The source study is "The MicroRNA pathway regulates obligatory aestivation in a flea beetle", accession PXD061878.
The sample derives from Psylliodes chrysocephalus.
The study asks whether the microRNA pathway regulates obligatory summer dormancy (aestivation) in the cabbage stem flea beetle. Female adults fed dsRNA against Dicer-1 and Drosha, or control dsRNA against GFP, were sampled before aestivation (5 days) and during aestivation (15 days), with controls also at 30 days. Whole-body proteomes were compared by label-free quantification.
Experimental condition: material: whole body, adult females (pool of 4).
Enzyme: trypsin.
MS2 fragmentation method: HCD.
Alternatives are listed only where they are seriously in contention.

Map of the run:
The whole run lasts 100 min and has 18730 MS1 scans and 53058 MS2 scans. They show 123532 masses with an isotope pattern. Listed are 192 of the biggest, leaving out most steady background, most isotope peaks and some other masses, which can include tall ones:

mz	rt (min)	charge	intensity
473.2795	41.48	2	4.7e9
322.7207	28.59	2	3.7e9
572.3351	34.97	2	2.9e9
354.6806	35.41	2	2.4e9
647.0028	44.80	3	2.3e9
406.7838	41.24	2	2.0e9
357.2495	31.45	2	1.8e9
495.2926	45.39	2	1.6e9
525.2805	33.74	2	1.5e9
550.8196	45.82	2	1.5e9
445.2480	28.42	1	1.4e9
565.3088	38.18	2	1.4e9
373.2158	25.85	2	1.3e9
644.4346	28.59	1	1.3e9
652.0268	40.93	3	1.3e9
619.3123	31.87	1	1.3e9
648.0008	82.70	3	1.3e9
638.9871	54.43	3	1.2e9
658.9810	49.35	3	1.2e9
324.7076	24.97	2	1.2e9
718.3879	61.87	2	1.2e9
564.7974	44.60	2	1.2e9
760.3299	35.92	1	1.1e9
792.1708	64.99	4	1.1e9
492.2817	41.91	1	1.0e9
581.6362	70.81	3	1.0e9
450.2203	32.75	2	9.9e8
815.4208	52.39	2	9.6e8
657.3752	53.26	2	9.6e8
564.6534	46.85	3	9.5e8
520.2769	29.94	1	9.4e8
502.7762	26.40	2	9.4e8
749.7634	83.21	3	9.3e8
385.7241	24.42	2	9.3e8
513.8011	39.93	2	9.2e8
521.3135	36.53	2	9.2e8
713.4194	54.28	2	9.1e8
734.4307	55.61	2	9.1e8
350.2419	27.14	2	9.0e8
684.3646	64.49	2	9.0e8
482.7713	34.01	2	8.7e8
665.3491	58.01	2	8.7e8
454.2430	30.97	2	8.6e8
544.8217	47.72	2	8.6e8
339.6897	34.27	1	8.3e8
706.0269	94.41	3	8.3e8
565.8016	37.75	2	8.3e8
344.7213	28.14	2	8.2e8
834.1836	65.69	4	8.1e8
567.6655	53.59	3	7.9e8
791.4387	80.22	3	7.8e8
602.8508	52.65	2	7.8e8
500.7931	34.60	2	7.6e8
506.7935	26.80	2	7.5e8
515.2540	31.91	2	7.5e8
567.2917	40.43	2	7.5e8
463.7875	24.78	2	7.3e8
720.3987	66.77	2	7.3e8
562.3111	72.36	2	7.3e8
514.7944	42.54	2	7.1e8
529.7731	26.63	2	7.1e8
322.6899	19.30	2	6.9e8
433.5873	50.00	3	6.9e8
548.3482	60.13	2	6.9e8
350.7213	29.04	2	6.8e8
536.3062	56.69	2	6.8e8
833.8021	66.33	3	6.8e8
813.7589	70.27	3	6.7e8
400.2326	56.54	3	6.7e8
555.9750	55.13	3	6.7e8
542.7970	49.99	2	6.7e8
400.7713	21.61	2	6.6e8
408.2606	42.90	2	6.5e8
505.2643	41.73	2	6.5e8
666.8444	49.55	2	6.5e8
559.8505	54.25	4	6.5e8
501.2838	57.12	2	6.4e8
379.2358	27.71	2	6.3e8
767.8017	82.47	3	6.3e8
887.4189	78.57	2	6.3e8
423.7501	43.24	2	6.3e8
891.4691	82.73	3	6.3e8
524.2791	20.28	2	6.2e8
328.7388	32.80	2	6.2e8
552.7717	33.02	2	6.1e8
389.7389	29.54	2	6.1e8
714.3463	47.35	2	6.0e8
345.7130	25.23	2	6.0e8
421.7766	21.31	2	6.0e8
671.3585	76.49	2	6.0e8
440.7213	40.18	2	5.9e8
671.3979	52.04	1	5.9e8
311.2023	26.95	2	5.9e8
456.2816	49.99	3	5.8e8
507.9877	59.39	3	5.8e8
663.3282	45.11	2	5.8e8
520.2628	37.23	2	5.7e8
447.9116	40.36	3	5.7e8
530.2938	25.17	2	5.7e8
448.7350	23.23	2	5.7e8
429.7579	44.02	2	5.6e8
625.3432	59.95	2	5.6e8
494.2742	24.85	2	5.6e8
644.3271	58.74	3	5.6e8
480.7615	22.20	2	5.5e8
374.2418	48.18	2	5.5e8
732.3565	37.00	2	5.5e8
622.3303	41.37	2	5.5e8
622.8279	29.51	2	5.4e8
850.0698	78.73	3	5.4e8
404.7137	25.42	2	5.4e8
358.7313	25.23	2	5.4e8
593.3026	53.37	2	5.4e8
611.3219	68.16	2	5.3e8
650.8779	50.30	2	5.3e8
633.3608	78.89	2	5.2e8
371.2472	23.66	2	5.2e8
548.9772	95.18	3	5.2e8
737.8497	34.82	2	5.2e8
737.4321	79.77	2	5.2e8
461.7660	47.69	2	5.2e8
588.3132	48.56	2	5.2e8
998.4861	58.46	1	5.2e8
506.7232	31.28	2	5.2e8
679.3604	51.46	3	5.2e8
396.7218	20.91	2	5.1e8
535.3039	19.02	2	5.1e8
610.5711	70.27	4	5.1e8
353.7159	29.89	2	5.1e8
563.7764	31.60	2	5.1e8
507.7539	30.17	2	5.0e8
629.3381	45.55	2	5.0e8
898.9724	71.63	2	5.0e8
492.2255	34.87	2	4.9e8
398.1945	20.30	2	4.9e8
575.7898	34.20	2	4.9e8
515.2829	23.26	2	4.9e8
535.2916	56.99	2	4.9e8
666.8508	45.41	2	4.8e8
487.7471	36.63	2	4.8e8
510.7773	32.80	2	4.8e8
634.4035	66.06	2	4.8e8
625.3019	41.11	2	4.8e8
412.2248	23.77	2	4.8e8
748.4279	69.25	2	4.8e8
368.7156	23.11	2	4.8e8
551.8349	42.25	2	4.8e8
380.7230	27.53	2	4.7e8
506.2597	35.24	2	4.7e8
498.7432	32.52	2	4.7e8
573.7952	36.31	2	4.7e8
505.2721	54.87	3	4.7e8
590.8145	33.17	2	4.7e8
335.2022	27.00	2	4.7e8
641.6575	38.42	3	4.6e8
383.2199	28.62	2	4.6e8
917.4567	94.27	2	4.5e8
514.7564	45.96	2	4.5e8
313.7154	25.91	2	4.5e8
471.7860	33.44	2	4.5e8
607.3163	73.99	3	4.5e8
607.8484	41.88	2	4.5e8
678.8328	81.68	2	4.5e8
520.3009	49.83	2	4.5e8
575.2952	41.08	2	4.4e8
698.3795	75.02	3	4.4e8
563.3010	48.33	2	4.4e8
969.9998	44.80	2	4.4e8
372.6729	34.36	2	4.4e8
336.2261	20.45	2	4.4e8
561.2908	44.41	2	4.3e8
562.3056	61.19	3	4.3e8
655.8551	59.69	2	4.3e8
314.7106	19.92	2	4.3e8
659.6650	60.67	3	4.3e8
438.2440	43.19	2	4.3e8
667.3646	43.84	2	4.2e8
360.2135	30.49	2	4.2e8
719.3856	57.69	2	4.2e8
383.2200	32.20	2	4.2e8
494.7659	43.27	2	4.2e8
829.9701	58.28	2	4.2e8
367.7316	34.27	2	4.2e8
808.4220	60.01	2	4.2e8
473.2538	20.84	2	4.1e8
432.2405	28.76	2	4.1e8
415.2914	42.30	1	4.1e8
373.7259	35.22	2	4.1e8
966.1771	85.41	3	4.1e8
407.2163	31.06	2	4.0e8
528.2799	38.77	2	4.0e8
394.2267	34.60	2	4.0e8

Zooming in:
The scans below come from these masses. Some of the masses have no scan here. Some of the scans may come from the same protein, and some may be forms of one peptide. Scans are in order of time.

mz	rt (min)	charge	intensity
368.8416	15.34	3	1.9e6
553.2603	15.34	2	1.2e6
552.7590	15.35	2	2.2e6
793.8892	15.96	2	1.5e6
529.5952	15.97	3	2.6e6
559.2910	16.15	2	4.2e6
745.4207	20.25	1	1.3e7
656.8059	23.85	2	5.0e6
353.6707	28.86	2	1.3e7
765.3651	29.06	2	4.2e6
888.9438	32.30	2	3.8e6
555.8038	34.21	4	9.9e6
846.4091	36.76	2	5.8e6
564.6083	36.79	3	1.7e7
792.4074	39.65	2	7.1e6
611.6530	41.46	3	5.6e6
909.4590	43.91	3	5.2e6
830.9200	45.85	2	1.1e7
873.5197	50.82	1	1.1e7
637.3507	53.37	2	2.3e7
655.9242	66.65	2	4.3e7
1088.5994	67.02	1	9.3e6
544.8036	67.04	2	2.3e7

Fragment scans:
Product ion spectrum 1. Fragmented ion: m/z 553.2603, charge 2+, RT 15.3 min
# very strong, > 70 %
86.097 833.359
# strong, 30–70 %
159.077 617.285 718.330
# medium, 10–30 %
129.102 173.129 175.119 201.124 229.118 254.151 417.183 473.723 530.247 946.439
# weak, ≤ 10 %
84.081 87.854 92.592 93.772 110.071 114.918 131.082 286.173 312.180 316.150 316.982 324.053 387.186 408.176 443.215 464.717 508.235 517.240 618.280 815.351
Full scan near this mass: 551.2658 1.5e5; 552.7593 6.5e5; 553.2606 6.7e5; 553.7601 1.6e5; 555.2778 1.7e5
Possible peptides:
1. ASIDTSSMHR with an M+1 precursor, confident, 99%
Protein: Titin (PSYICH_LOCUS13344, A0A9P0D1M7)
What each peak is: 86.097 = imm(L/I), 110.071 = imm(H), 131.082 = a2+, 159.077 = b2+, 173.129 = internal-SI-CO, 175.119 = y1+, 201.124 = internal-SI, 229.118 = internal-ID, 254.151 = b3-H2O+, 312.180 = y2+, 316.150 = internal-SID, 387.186 = b4+, 408.176 = y7-H2O++, 417.183 = y7++, 443.215 = y3+, 464.717 = y8-H2O++, 473.723 = y8++, 508.235 = y9-H2O++, 517.240 = y9++, 530.247 = y4+, 617.285 = y5+, 718.330 = y6+, 815.351 = y7-H2O+, 833.359 = y7+, 946.439 = y8+

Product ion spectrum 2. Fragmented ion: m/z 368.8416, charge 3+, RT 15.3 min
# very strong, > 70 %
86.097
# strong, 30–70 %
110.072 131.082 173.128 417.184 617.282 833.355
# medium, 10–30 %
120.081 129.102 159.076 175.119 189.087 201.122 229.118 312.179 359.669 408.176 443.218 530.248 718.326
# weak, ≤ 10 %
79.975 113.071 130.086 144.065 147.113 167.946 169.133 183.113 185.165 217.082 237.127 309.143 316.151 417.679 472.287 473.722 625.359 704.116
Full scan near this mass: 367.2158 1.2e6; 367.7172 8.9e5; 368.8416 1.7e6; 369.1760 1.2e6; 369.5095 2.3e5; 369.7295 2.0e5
Possible peptides:
1. ASIDTSSMHR, confident, 99%
Protein: Titin (PSYICH_LOCUS13344, A0A9P0D1M7)
What each peak is: 86.097 = imm(L/I), 110.072 = imm(H), 131.082 = a2+, 159.076 = b2+, 173.128 = internal-SI-CO, 175.119 = y1+, 183.113 = internal-SI-H2O, 189.087 = internal-TS, 201.122 = internal-SI, 217.082 = internal-DT, 229.118 = internal-ID, 309.143 = y5++, 312.179 = y2+, 316.151 = y8+++, 359.669 = y6++, 408.176 = y7-H2O++, 417.184 = y7++, 443.218 = y3+, 473.722 = y8++, 530.248 = y4+, 617.282 = y5+, 718.326 = y6+, 833.355 = y7+

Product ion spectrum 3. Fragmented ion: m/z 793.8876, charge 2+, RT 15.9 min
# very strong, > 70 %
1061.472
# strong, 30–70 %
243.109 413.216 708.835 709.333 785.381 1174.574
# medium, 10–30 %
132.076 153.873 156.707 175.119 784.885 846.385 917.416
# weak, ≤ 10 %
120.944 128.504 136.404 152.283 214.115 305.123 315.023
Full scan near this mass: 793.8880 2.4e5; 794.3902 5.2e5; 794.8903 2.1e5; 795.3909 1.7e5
Possible peptides:
1. AVNQLGSAHTSSC(+57.02)VR, confident, 99%
Protein: Titin (PSYICH_LOCUS13344, A0A9P0D1M7)
What each peak is: 175.119 = y1+, 243.109 = internal-NQ, 413.216 = b4+, 708.835 = y13++, 709.333 = y6+, 784.885 = precursor-H2O++, 785.381 = precursor-NH3++, 846.385 = y7+, 917.416 = y8+, 1061.472 = y10+, 1174.574 = y11+

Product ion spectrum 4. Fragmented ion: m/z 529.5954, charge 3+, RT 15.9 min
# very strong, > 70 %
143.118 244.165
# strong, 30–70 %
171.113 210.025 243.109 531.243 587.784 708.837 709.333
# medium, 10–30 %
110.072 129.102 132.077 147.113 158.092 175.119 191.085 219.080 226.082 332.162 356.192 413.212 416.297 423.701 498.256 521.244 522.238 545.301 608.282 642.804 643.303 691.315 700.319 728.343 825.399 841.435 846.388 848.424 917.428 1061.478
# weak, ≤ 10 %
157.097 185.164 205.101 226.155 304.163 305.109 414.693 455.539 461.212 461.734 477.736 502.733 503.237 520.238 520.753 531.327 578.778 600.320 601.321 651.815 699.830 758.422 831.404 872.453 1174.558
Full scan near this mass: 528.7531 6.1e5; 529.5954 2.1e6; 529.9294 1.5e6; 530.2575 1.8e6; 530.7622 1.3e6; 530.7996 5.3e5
The same neutral mass as scan 3, in a different charge state and at about the same time. Shared peaks include that scan's b4+, y1+, y6+, y7+, y8+, y10+, y11+ and y13++.
Possible peptides:
1. AVNQLGSAHTSSC(+57.02)VR, confident, 99%
Protein: Titin (PSYICH_LOCUS13344, A0A9P0D1M7)
What each peak is: 110.072 = imm(H), 143.118 = a2+, 158.092 = y1-NH3+, 171.113 = b2+, 175.119 = y1+, 243.109 = internal-NQ, 356.192 = internal-NQL, 413.212 = b4+, 414.693 = y7-H2O++, 423.701 = y7++, 502.733 = y9++, 503.237 = y4-H2O+, 522.238 = y10-H2O++, 531.243 = y10++, 578.778 = y11-H2O++, 587.784 = y11++, 608.282 = y5+, 642.804 = y12-H2O++, 643.303 = y12-NH3++, 651.815 = y12++, 691.315 = y6-H2O+, 699.830 = y13-H2O++, 700.319 = y13-NH3++, 708.837 = y13++, 709.333 = y6+, 846.388 = y7+, 917.428 = y8+, 1061.478 = y10+, 1174.558 = y11+

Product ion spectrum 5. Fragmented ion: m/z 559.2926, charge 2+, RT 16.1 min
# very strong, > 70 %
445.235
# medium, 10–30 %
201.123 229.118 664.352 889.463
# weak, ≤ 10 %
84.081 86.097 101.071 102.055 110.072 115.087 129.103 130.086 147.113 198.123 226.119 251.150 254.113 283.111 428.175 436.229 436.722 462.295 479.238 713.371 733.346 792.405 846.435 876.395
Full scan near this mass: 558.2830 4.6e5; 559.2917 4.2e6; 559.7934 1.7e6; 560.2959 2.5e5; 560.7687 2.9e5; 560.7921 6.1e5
Possible peptides:
1. VEPQSDTTLK, probable, 90%
Protein: Titin (PSYICH_LOCUS13344, A0A9P0D1M7)
What each peak is: 84.081 = imm(K-NH3), 86.097 = imm(L/I), 101.071 = imm(Q), 102.055 = imm(E), 129.103 = y1-H2O+, 130.086 = y1-NH3+, 147.113 = y1+, 198.123 = internal-PQ-CO, 201.123 = a2+, 226.119 = internal-PQ, 229.118 = b2+, 428.175 = internal-PQSD, 436.229 = y8-H2O++, 436.722 = y8-NH3++, 445.235 = y8++, 462.295 = y4+, 664.352 = y6+, 792.405 = y7+, 889.463 = y8+

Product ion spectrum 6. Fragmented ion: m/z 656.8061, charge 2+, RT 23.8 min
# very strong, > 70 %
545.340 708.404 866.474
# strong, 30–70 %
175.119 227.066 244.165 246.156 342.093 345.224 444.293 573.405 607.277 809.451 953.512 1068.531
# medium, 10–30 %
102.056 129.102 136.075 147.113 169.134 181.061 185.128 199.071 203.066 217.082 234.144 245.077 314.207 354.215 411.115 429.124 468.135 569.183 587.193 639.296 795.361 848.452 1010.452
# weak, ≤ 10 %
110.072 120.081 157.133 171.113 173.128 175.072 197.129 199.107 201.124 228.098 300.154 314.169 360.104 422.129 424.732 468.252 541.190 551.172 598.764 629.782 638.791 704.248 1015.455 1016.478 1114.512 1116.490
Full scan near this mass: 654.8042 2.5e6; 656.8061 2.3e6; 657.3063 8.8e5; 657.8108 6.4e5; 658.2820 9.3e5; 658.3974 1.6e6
Possible peptides:
1. EDDSGTYTVVAR, confident, 99%
Protein: Titin (PSYICH_LOCUS13344, A0A9P0D1M7)
What each peak is: 102.056 = a1+, 136.075 = imm(Y), 171.113 = internal-VA, 173.128 = internal-TV-CO, 175.072 = internal-DS-CO, 175.119 = y1+, 201.124 = internal-TV, 203.066 = internal-DS, 217.082 = a2+, 227.066 = b2-H2O+, 245.077 = b2+, 246.156 = y2+, 342.093 = b3-H2O+, 345.224 = y3+, 360.104 = b3+, 424.732 = y8-H2O++, 429.124 = b4-H2O+, 444.293 = y4+, 468.252 = y9-H2O++, 545.340 = y5+, 587.193 = b6-H2O+, 708.404 = y6+, 809.451 = y7+, 866.474 = y8+, 953.512 = y9+, 1068.531 = y10+

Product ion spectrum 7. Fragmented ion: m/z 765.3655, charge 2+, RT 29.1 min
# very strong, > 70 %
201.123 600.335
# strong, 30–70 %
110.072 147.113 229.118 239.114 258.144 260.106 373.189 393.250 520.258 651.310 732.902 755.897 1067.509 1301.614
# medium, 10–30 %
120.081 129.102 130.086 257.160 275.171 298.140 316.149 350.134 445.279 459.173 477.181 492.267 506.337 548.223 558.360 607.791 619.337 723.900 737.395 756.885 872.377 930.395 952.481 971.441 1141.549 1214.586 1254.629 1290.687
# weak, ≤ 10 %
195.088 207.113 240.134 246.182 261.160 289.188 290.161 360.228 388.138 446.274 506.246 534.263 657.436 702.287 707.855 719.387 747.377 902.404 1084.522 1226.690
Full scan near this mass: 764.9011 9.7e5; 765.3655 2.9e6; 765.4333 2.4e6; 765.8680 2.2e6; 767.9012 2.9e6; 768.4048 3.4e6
Possible peptides:
1. DISFDSQHPGGLEK, confident, 99%
Protein: Titin (PSYICH_LOCUS13344, A0A9P0D1M7)
What each peak is: 110.072 = imm(H), 120.081 = imm(F), 129.102 = y1-H2O+, 130.086 = y1-NH3+, 147.113 = y1+, 201.123 = a2+, 229.118 = b2+, 258.144 = y2-H2O+, 298.140 = b3-H2O+, 316.149 = b3+, 350.134 = internal-SFD, 534.263 = y10++, 600.335 = y6+, 607.791 = y11++, 651.310 = y12++, 707.855 = y13++, 719.387 = y7-H2O+, 737.395 = y7+, 902.404 = a8+, 930.395 = b8+, 952.481 = y9+, 1067.509 = y10+, 1214.586 = y11+, 1301.614 = y12+

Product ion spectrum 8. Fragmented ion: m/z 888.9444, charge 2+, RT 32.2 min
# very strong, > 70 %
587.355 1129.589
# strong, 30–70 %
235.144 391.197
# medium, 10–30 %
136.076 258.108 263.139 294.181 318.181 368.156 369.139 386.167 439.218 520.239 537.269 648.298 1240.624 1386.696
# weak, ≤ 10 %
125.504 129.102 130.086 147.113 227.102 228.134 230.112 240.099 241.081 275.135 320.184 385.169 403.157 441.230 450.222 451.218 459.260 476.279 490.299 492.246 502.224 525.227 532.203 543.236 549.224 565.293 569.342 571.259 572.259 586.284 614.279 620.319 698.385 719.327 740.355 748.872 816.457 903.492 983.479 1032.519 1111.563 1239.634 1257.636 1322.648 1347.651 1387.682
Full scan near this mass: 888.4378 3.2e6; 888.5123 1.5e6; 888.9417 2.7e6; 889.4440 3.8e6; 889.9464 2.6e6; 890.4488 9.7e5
Possible peptides:
1. YVQEQPESTQPPVFK, confident, 99%
Protein: Titin (PSYICH_LOCUS13344, A0A9P0D1M7)
What each peak is: 129.102 = y1-H2O+, 130.086 = y1-NH3+, 136.076 = imm(Y), 147.113 = y1+, 227.102 = internal-PE, 228.134 = internal-VQ, 230.112 = internal-TQ, 235.144 = a2+, 240.099 = internal-QE-H2O, 258.108 = internal-QE, 263.139 = b2+, 294.181 = y2+, 368.156 = internal-QEQ-H2O, 386.167 = internal-QEQ, 391.197 = b3+, 490.299 = y4+, 492.246 = a4+, 502.224 = b4-H2O+, 520.239 = b4+, 565.293 = y10++, 587.355 = y5+, 620.319 = y11-H2O++, 648.298 = b5+, 698.385 = y6-NH3+, 748.872 = y13-H2O++, 816.457 = y7+, 903.492 = y8+, 1111.563 = y10-H2O+, 1129.589 = y10+, 1239.634 = y11-H2O+, 1240.624 = y11-NH3+, 1257.636 = y11+, 1386.696 = y12+

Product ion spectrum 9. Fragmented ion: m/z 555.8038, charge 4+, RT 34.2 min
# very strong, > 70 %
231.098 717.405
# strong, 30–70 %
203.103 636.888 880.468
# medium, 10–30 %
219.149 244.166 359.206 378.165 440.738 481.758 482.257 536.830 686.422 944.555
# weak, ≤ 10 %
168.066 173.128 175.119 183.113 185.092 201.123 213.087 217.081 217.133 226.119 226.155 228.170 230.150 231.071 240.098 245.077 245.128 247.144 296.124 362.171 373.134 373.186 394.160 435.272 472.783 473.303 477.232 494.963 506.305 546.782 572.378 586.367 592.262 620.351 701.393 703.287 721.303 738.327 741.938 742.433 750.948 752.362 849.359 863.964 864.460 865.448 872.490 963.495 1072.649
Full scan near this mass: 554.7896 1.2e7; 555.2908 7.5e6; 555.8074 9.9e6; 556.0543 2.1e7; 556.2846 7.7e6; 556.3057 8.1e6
Possible peptides:
1. TEFVDEQVTVKPQFVTKPK, confident, 99%
Protein: Titin (PSYICH_LOCUS13344, A0A9P0D1M7)
What each peak is: 173.128 = internal-VT-CO, 183.113 = internal-VT-H2O, 201.123 = internal-VT, 203.103 = a2+, 213.087 = b2-H2O+, 217.081 = internal-DE-CO, 219.149 = internal-FV-CO, 226.119 = internal-PQ, 226.155 = y2-H2O+, 228.170 = internal-VK, 230.150 = internal-TK, 231.098 = b2+, 244.166 = y2+, 245.077 = internal-DE, 247.144 = internal-FV, 362.171 = internal-FVD, 373.134 = internal-DEQ, 373.186 = internal-PQF, 378.165 = b3+, 472.783 = y8++, 477.232 = b4+, 536.830 = y9++, 572.378 = y5+, 586.367 = y10++, 592.262 = b5+, 636.888 = y11++, 686.422 = y12++, 701.393 = internal-PQFVTK, 703.287 = b6-H2O+, 721.303 = b6+, 741.938 = y13-NH3++, 742.433 = y13-NH3++ M+1, 849.359 = b7+, 863.964 = y15-NH3++, 865.448 = b15-H2O++, 872.490 = y15++, 944.555 = y8+, 1072.649 = y9+

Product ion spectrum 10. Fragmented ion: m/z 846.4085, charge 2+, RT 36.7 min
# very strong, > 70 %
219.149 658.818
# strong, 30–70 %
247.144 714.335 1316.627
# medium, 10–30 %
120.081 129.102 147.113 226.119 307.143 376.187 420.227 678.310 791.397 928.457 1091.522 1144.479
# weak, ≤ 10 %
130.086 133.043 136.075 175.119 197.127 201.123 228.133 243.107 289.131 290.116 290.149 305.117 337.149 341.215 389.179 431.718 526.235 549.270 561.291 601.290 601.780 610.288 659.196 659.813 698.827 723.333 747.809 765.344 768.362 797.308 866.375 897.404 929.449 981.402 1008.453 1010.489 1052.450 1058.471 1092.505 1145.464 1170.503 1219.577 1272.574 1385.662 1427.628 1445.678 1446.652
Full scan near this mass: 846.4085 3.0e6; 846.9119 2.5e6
Possible peptides:
1. FVEPQYHIEELC(+57.02)K, confident, 99%
Protein: Titin (PSYICH_LOCUS13344, A0A9P0D1M7)
What each peak is: 120.081 = imm(F), 129.102 = y1-H2O+, 130.086 = y1-NH3+, 133.043 = imm(C(cam)), 136.075 = imm(Y), 147.113 = y1+, 219.149 = a2+, 226.119 = internal-PQ, 247.144 = b2+, 289.131 = y2-H2O+, 290.116 = y2-NH3+, 307.143 = y2+, 376.187 = b3+, 389.179 = internal-PQY, 420.227 = y3+, 549.270 = y4+, 601.290 = b5+, 601.780 = y9-NH3++, 610.288 = y9++, 658.818 = y10++, 678.310 = y5+, 714.335 = y11-H2O++, 723.333 = y11++, 768.362 = internal-PQYHIE, 791.397 = y6+, 928.457 = y7+, 1091.522 = y8+, 1219.577 = y9+, 1272.574 = b10+, 1316.627 = y10+, 1385.662 = b11+, 1445.678 = y11+

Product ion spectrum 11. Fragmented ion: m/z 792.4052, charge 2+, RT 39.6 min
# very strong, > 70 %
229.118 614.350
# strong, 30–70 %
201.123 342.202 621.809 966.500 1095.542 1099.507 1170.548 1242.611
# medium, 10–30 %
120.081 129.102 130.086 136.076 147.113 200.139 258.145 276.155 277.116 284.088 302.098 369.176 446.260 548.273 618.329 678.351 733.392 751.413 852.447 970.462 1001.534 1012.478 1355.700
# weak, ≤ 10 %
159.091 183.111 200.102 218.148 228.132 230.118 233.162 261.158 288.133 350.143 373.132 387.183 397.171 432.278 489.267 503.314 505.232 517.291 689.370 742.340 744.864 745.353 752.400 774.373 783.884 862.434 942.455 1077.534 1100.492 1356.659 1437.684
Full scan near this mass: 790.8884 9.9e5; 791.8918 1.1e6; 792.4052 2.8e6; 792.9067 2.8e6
Possible peptides:
1. DLLFESQHPAGLEK, confident, 99%
Protein: Titin (PSYICH_LOCUS13344, A0A9P0D1M7)
What each peak is: 120.081 = imm(F), 129.102 = y1-H2O+, 130.086 = y1-NH3+, 147.113 = y1+, 201.123 = a2+, 229.118 = b2+, 233.162 = internal-LF-CO, 258.145 = y2-H2O+, 261.158 = internal-LF, 276.155 = y2+, 277.116 = internal-FE, 342.202 = b3+, 446.260 = y4+, 489.267 = b4+, 548.273 = y10++, 614.350 = y6+, 621.809 = y11++, 678.351 = y12++, 733.392 = y7-H2O+, 751.413 = y7+, 862.434 = y8-NH3+, 966.500 = y9+, 970.462 = b8+, 1077.534 = y10-H2O+, 1095.542 = y10+, 1242.611 = y11+, 1355.700 = y12+
Another precursor seems to contribute: EGDIASC(+57.02)YADATLAK (2+, m/z 792.87): 218.148 = y2+, 302.098 = b3+, 432.278 = y4+, 503.314 = y5+, 852.447 = y8+, 1012.478 = y9+, 1099.507 = y10+, 1170.548 = y11+

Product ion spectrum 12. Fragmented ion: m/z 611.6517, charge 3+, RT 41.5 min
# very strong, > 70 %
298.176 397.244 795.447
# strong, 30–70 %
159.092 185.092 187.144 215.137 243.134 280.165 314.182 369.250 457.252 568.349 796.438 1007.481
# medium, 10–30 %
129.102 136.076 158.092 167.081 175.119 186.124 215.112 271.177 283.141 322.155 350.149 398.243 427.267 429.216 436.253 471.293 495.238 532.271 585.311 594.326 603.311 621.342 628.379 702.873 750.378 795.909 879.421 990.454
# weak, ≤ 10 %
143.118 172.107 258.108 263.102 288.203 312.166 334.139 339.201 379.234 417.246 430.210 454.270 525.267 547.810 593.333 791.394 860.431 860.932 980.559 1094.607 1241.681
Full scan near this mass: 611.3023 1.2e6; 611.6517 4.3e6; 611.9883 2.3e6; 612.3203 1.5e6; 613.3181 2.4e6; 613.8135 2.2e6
Possible peptides:
1. IEWYFNGKPIQPANR, confident, 99%
Protein: Titin (PSYICH_LOCUS13344, A0A9P0D1M7)
What each peak is: 136.076 = imm(Y), 158.092 = y1-NH3+, 159.092 = imm(W), 175.119 = y1+, 215.137 = a2+, 243.134 = b2+, 283.141 = internal-PAN, 339.201 = internal-PIQ, 429.216 = b3+, 436.253 = internal-PIQP, 457.252 = y4+, 547.810 = y10++, 585.311 = y5+, 621.342 = y11++, 702.873 = y12++, 795.447 = y7+, 795.909 = y13++, 860.431 = y14++, 860.932 = y14++ M+1, 980.559 = y9+, 1094.607 = y10+, 1241.681 = y11+

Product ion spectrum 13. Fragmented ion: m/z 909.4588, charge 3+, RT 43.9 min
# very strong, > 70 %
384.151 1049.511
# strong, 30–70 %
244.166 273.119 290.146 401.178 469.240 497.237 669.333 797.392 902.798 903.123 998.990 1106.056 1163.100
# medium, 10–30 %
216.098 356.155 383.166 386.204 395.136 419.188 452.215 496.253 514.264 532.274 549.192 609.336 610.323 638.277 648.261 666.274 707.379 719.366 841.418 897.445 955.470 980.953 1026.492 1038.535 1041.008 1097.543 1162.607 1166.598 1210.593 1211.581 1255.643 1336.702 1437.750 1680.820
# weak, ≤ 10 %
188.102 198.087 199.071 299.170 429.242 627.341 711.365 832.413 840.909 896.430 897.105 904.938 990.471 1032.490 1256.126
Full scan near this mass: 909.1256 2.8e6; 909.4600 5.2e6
Possible peptides:
1. QSGQIITSTQNETGLQQIQHLEDR with an M+2 precursor, confident, 99%
Protein: Titin (PSYICH_LOCUS13344, A0A9P0D1M7)
What each peak is: 188.102 = a2+, 198.087 = b2-H2O+, 199.071 = b2-NH3+, 216.098 = b2+, 273.119 = b3+, 290.146 = y2+, 299.170 = internal-GQI, 383.166 = b4-H2O+, 384.151 = b4-NH3+, 386.204 = internal-SGQI, 401.178 = b4+, 419.188 = y3+, 496.253 = b5-H2O+, 497.237 = b5-NH3+, 514.264 = b5+, 532.274 = y4+, 609.336 = b6-H2O+, 610.323 = b6-NH3+, 627.341 = b6+, 669.333 = y5+, 711.365 = b7-NH3+, 797.392 = y6+, 832.413 = y14-NH3++, 840.909 = y14++, 841.418 = y14++ M+1, 896.430 = y15-NH3++, 902.798 = precursor-H2O+++, 903.123 = precursor-NH3+++, 904.938 = y15++, 955.470 = y16++, 990.471 = y17-NH3++, 998.990 = y17++, 1038.535 = y8+, 1041.008 = y18-NH3++, 1049.511 = y18++, 1097.543 = y19-NH3++, 1106.056 = y19++, 1162.607 = y20++, 1163.100 = y20++ M+1, 1166.598 = y9+, 1336.702 = y11+, 1437.750 = y12+, 1680.820 = y14+

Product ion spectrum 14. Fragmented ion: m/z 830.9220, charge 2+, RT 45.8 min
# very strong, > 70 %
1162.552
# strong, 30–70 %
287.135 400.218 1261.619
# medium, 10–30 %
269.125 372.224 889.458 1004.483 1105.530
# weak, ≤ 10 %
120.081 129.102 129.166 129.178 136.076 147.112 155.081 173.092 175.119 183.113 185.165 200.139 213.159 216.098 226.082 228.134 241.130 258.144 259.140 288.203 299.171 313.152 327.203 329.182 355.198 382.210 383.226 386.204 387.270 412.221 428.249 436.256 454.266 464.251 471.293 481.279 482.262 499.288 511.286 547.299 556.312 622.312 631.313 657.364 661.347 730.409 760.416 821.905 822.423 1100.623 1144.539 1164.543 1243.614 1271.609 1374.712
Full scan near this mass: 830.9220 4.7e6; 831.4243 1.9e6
Possible peptides:
1. ATNLVGTDEVNC(+57.02)VLR, confident, 99%
Protein: Titin (PSYICH_LOCUS13344, A0A9P0D1M7)
What each peak is: 155.081 = b2-H2O+, 173.092 = b2+, 175.119 = y1+, 185.165 = internal-LV-CO, 200.139 = internal-NL-CO, 213.159 = internal-LV, 216.098 = internal-TN, 228.134 = internal-NL, 258.144 = internal-VGT, 259.140 = a3+, 269.125 = b3-H2O+, 287.135 = b3+, 288.203 = y2+, 327.203 = internal-NLV, 329.182 = internal-TNL, 372.224 = a4+, 382.210 = b4-H2O+, 387.270 = y3+, 400.218 = b4+, 428.249 = internal-TNLV, 471.293 = a5+, 481.279 = b5-H2O+, 482.262 = b5-NH3+, 499.288 = b5+, 547.299 = y4+, 556.312 = b6+, 622.312 = y11-H2O++, 631.313 = y11++, 657.364 = b7+, 661.347 = y5+, 760.416 = y6+, 821.905 = precursor-H2O++, 889.458 = y7+, 1004.483 = y8+, 1105.530 = y9+, 1144.539 = y10-H2O+, 1162.552 = y10+, 1243.614 = y11-H2O+, 1261.619 = y11+, 1374.712 = y12+

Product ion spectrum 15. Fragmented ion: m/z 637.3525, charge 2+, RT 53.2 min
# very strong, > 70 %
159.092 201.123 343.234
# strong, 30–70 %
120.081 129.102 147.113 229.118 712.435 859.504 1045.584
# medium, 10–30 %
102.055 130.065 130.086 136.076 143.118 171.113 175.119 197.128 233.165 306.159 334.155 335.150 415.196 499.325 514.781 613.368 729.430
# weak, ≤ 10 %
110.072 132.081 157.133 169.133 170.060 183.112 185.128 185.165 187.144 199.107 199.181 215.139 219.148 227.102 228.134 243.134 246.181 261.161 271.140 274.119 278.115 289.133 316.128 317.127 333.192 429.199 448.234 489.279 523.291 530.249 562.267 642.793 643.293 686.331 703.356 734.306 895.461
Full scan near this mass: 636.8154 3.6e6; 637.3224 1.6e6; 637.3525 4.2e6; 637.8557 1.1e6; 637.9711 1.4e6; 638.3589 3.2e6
Possible peptides:
1. VEWFVNGVPVK, confident, 99%
Protein: Titin (PSYICH_LOCUS13344, A0A9P0D1M7)
What each peak is: 102.055 = imm(E), 120.081 = imm(F), 129.102 = y1-H2O+, 130.086 = y1-NH3+, 147.113 = y1+, 159.092 = imm(W), 169.133 = internal-VP-CO, 197.128 = internal-VP, 201.123 = a2+, 229.118 = b2+, 246.181 = y2+, 271.140 = internal-VNG, 306.159 = internal-WF-CO, 316.128 = internal-EW, 334.155 = internal-WF, 343.234 = y3+, 415.196 = b3+, 499.325 = y5+, 514.781 = y9-NH3++, 523.291 = y9++, 562.267 = b4+, 613.368 = y6+, 712.435 = y7+, 859.504 = y8+, 1045.584 = y9+

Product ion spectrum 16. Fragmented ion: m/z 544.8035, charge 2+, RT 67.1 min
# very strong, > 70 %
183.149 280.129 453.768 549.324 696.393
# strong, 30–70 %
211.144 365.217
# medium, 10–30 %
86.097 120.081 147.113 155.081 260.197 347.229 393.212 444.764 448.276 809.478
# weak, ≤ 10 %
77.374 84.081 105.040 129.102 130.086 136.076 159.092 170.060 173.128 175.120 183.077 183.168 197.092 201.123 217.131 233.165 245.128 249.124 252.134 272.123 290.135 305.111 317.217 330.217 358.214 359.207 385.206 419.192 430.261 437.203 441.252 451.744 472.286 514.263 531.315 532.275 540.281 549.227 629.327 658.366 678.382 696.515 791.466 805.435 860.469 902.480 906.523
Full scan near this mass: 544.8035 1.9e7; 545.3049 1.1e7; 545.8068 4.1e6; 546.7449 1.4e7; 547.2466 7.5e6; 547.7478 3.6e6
Possible peptides:
1. (-17.03)-QAPLFTTSLK, confident, 99%
Protein: Titin (PSYICH_LOCUS13344, A0A9P0D1M7)
What each peak is: 84.081 = imm(K-NH3), 86.097 = imm(L/I), 120.081 = imm(F), 129.102 = y1-H2O+, 130.086 = y1-NH3+, 147.113 = y1+, 155.081 = a2+, 173.128 = internal-SL-CO, 183.077 = b2+, 183.149 = internal-PL-CO, 201.123 = internal-SL, 211.144 = internal-PL, 249.124 = internal-FT, 252.134 = a3+, 260.197 = y2+, 272.123 = internal-TTS-H2O, 280.129 = b3+, 290.135 = internal-TTS, 347.229 = y3+, 358.214 = internal-PLF, 365.217 = a4+, 393.212 = b4+, 430.261 = y4-H2O+, 437.203 = internal-FTTS, 444.764 = y8-H2O++, 448.276 = y4+, 453.768 = y8++, 531.315 = y5-H2O+, 540.281 = b5+, 549.324 = y5+, 678.382 = y6-H2O+, 696.393 = y6+, 791.466 = y7-H2O+, 809.478 = y7+, 906.523 = y8+

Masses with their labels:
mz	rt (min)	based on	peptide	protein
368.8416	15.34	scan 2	ASIDTSSMHR	Titin (A0A9P0D1M7)
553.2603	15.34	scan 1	ASIDTSSMHR with an M+1 precursor	Titin (A0A9P0D1M7)
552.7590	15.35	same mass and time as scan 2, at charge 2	ASIDTSSMHR	Titin (A0A9P0D1M7)
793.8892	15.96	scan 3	AVNQLGSAHTSSC(+57.02)VR	Titin (A0A9P0D1M7)
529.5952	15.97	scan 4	AVNQLGSAHTSSC(+57.02)VR	Titin (A0A9P0D1M7)
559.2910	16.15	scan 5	VEPQSDTTLK	Titin (A0A9P0D1M7)
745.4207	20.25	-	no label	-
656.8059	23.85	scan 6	EDDSGTYTVVAR	Titin (A0A9P0D1M7)
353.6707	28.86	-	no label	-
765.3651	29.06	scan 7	DISFDSQHPGGLEK	Titin (A0A9P0D1M7)
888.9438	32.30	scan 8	YVQEQPESTQPPVFK	Titin (A0A9P0D1M7)
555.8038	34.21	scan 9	TEFVDEQVTVKPQFVTKPK	Titin (A0A9P0D1M7)
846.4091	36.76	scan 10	FVEPQYHIEELC(+57.02)K	Titin (A0A9P0D1M7)
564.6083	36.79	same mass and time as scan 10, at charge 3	FVEPQYHIEELC(+57.02)K	Titin (A0A9P0D1M7)
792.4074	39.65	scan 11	DLLFESQHPAGLEK	Titin (A0A9P0D1M7)
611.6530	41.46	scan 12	IEWYFNGKPIQPANR	Titin (A0A9P0D1M7)
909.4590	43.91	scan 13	QSGQIITSTQNETGLQQIQHLEDR with an M+2 precursor	Titin (A0A9P0D1M7)
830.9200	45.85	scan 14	ATNLVGTDEVNC(+57.02)VLR	Titin (A0A9P0D1M7)
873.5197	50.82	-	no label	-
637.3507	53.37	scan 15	VEWFVNGVPVK	Titin (A0A9P0D1M7)
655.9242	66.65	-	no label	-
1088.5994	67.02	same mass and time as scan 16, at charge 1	(-17.03)-QAPLFTTSLK	Titin (A0A9P0D1M7)
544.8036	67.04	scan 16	(-17.03)-QAPLFTTSLK	Titin (A0A9P0D1M7)

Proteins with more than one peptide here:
- Scans 1, 2, 3, 4, 5, 6, 7, 8, 9, 10, 11, 12, 13, 14, 15 and 16: 14 peptides of Titin (PSYICH_LOCUS13344, A0A9P0D1M7). These scans cover residues 858-872, 966-979, 1027-1051, 1070-1081, 1099-1108, 1122-1134, 1214-1228, 1304-1314, 1367-1380, 1393-1411, 1481-1495, 1498-1521 and 1536-1545 of its 4818 residues.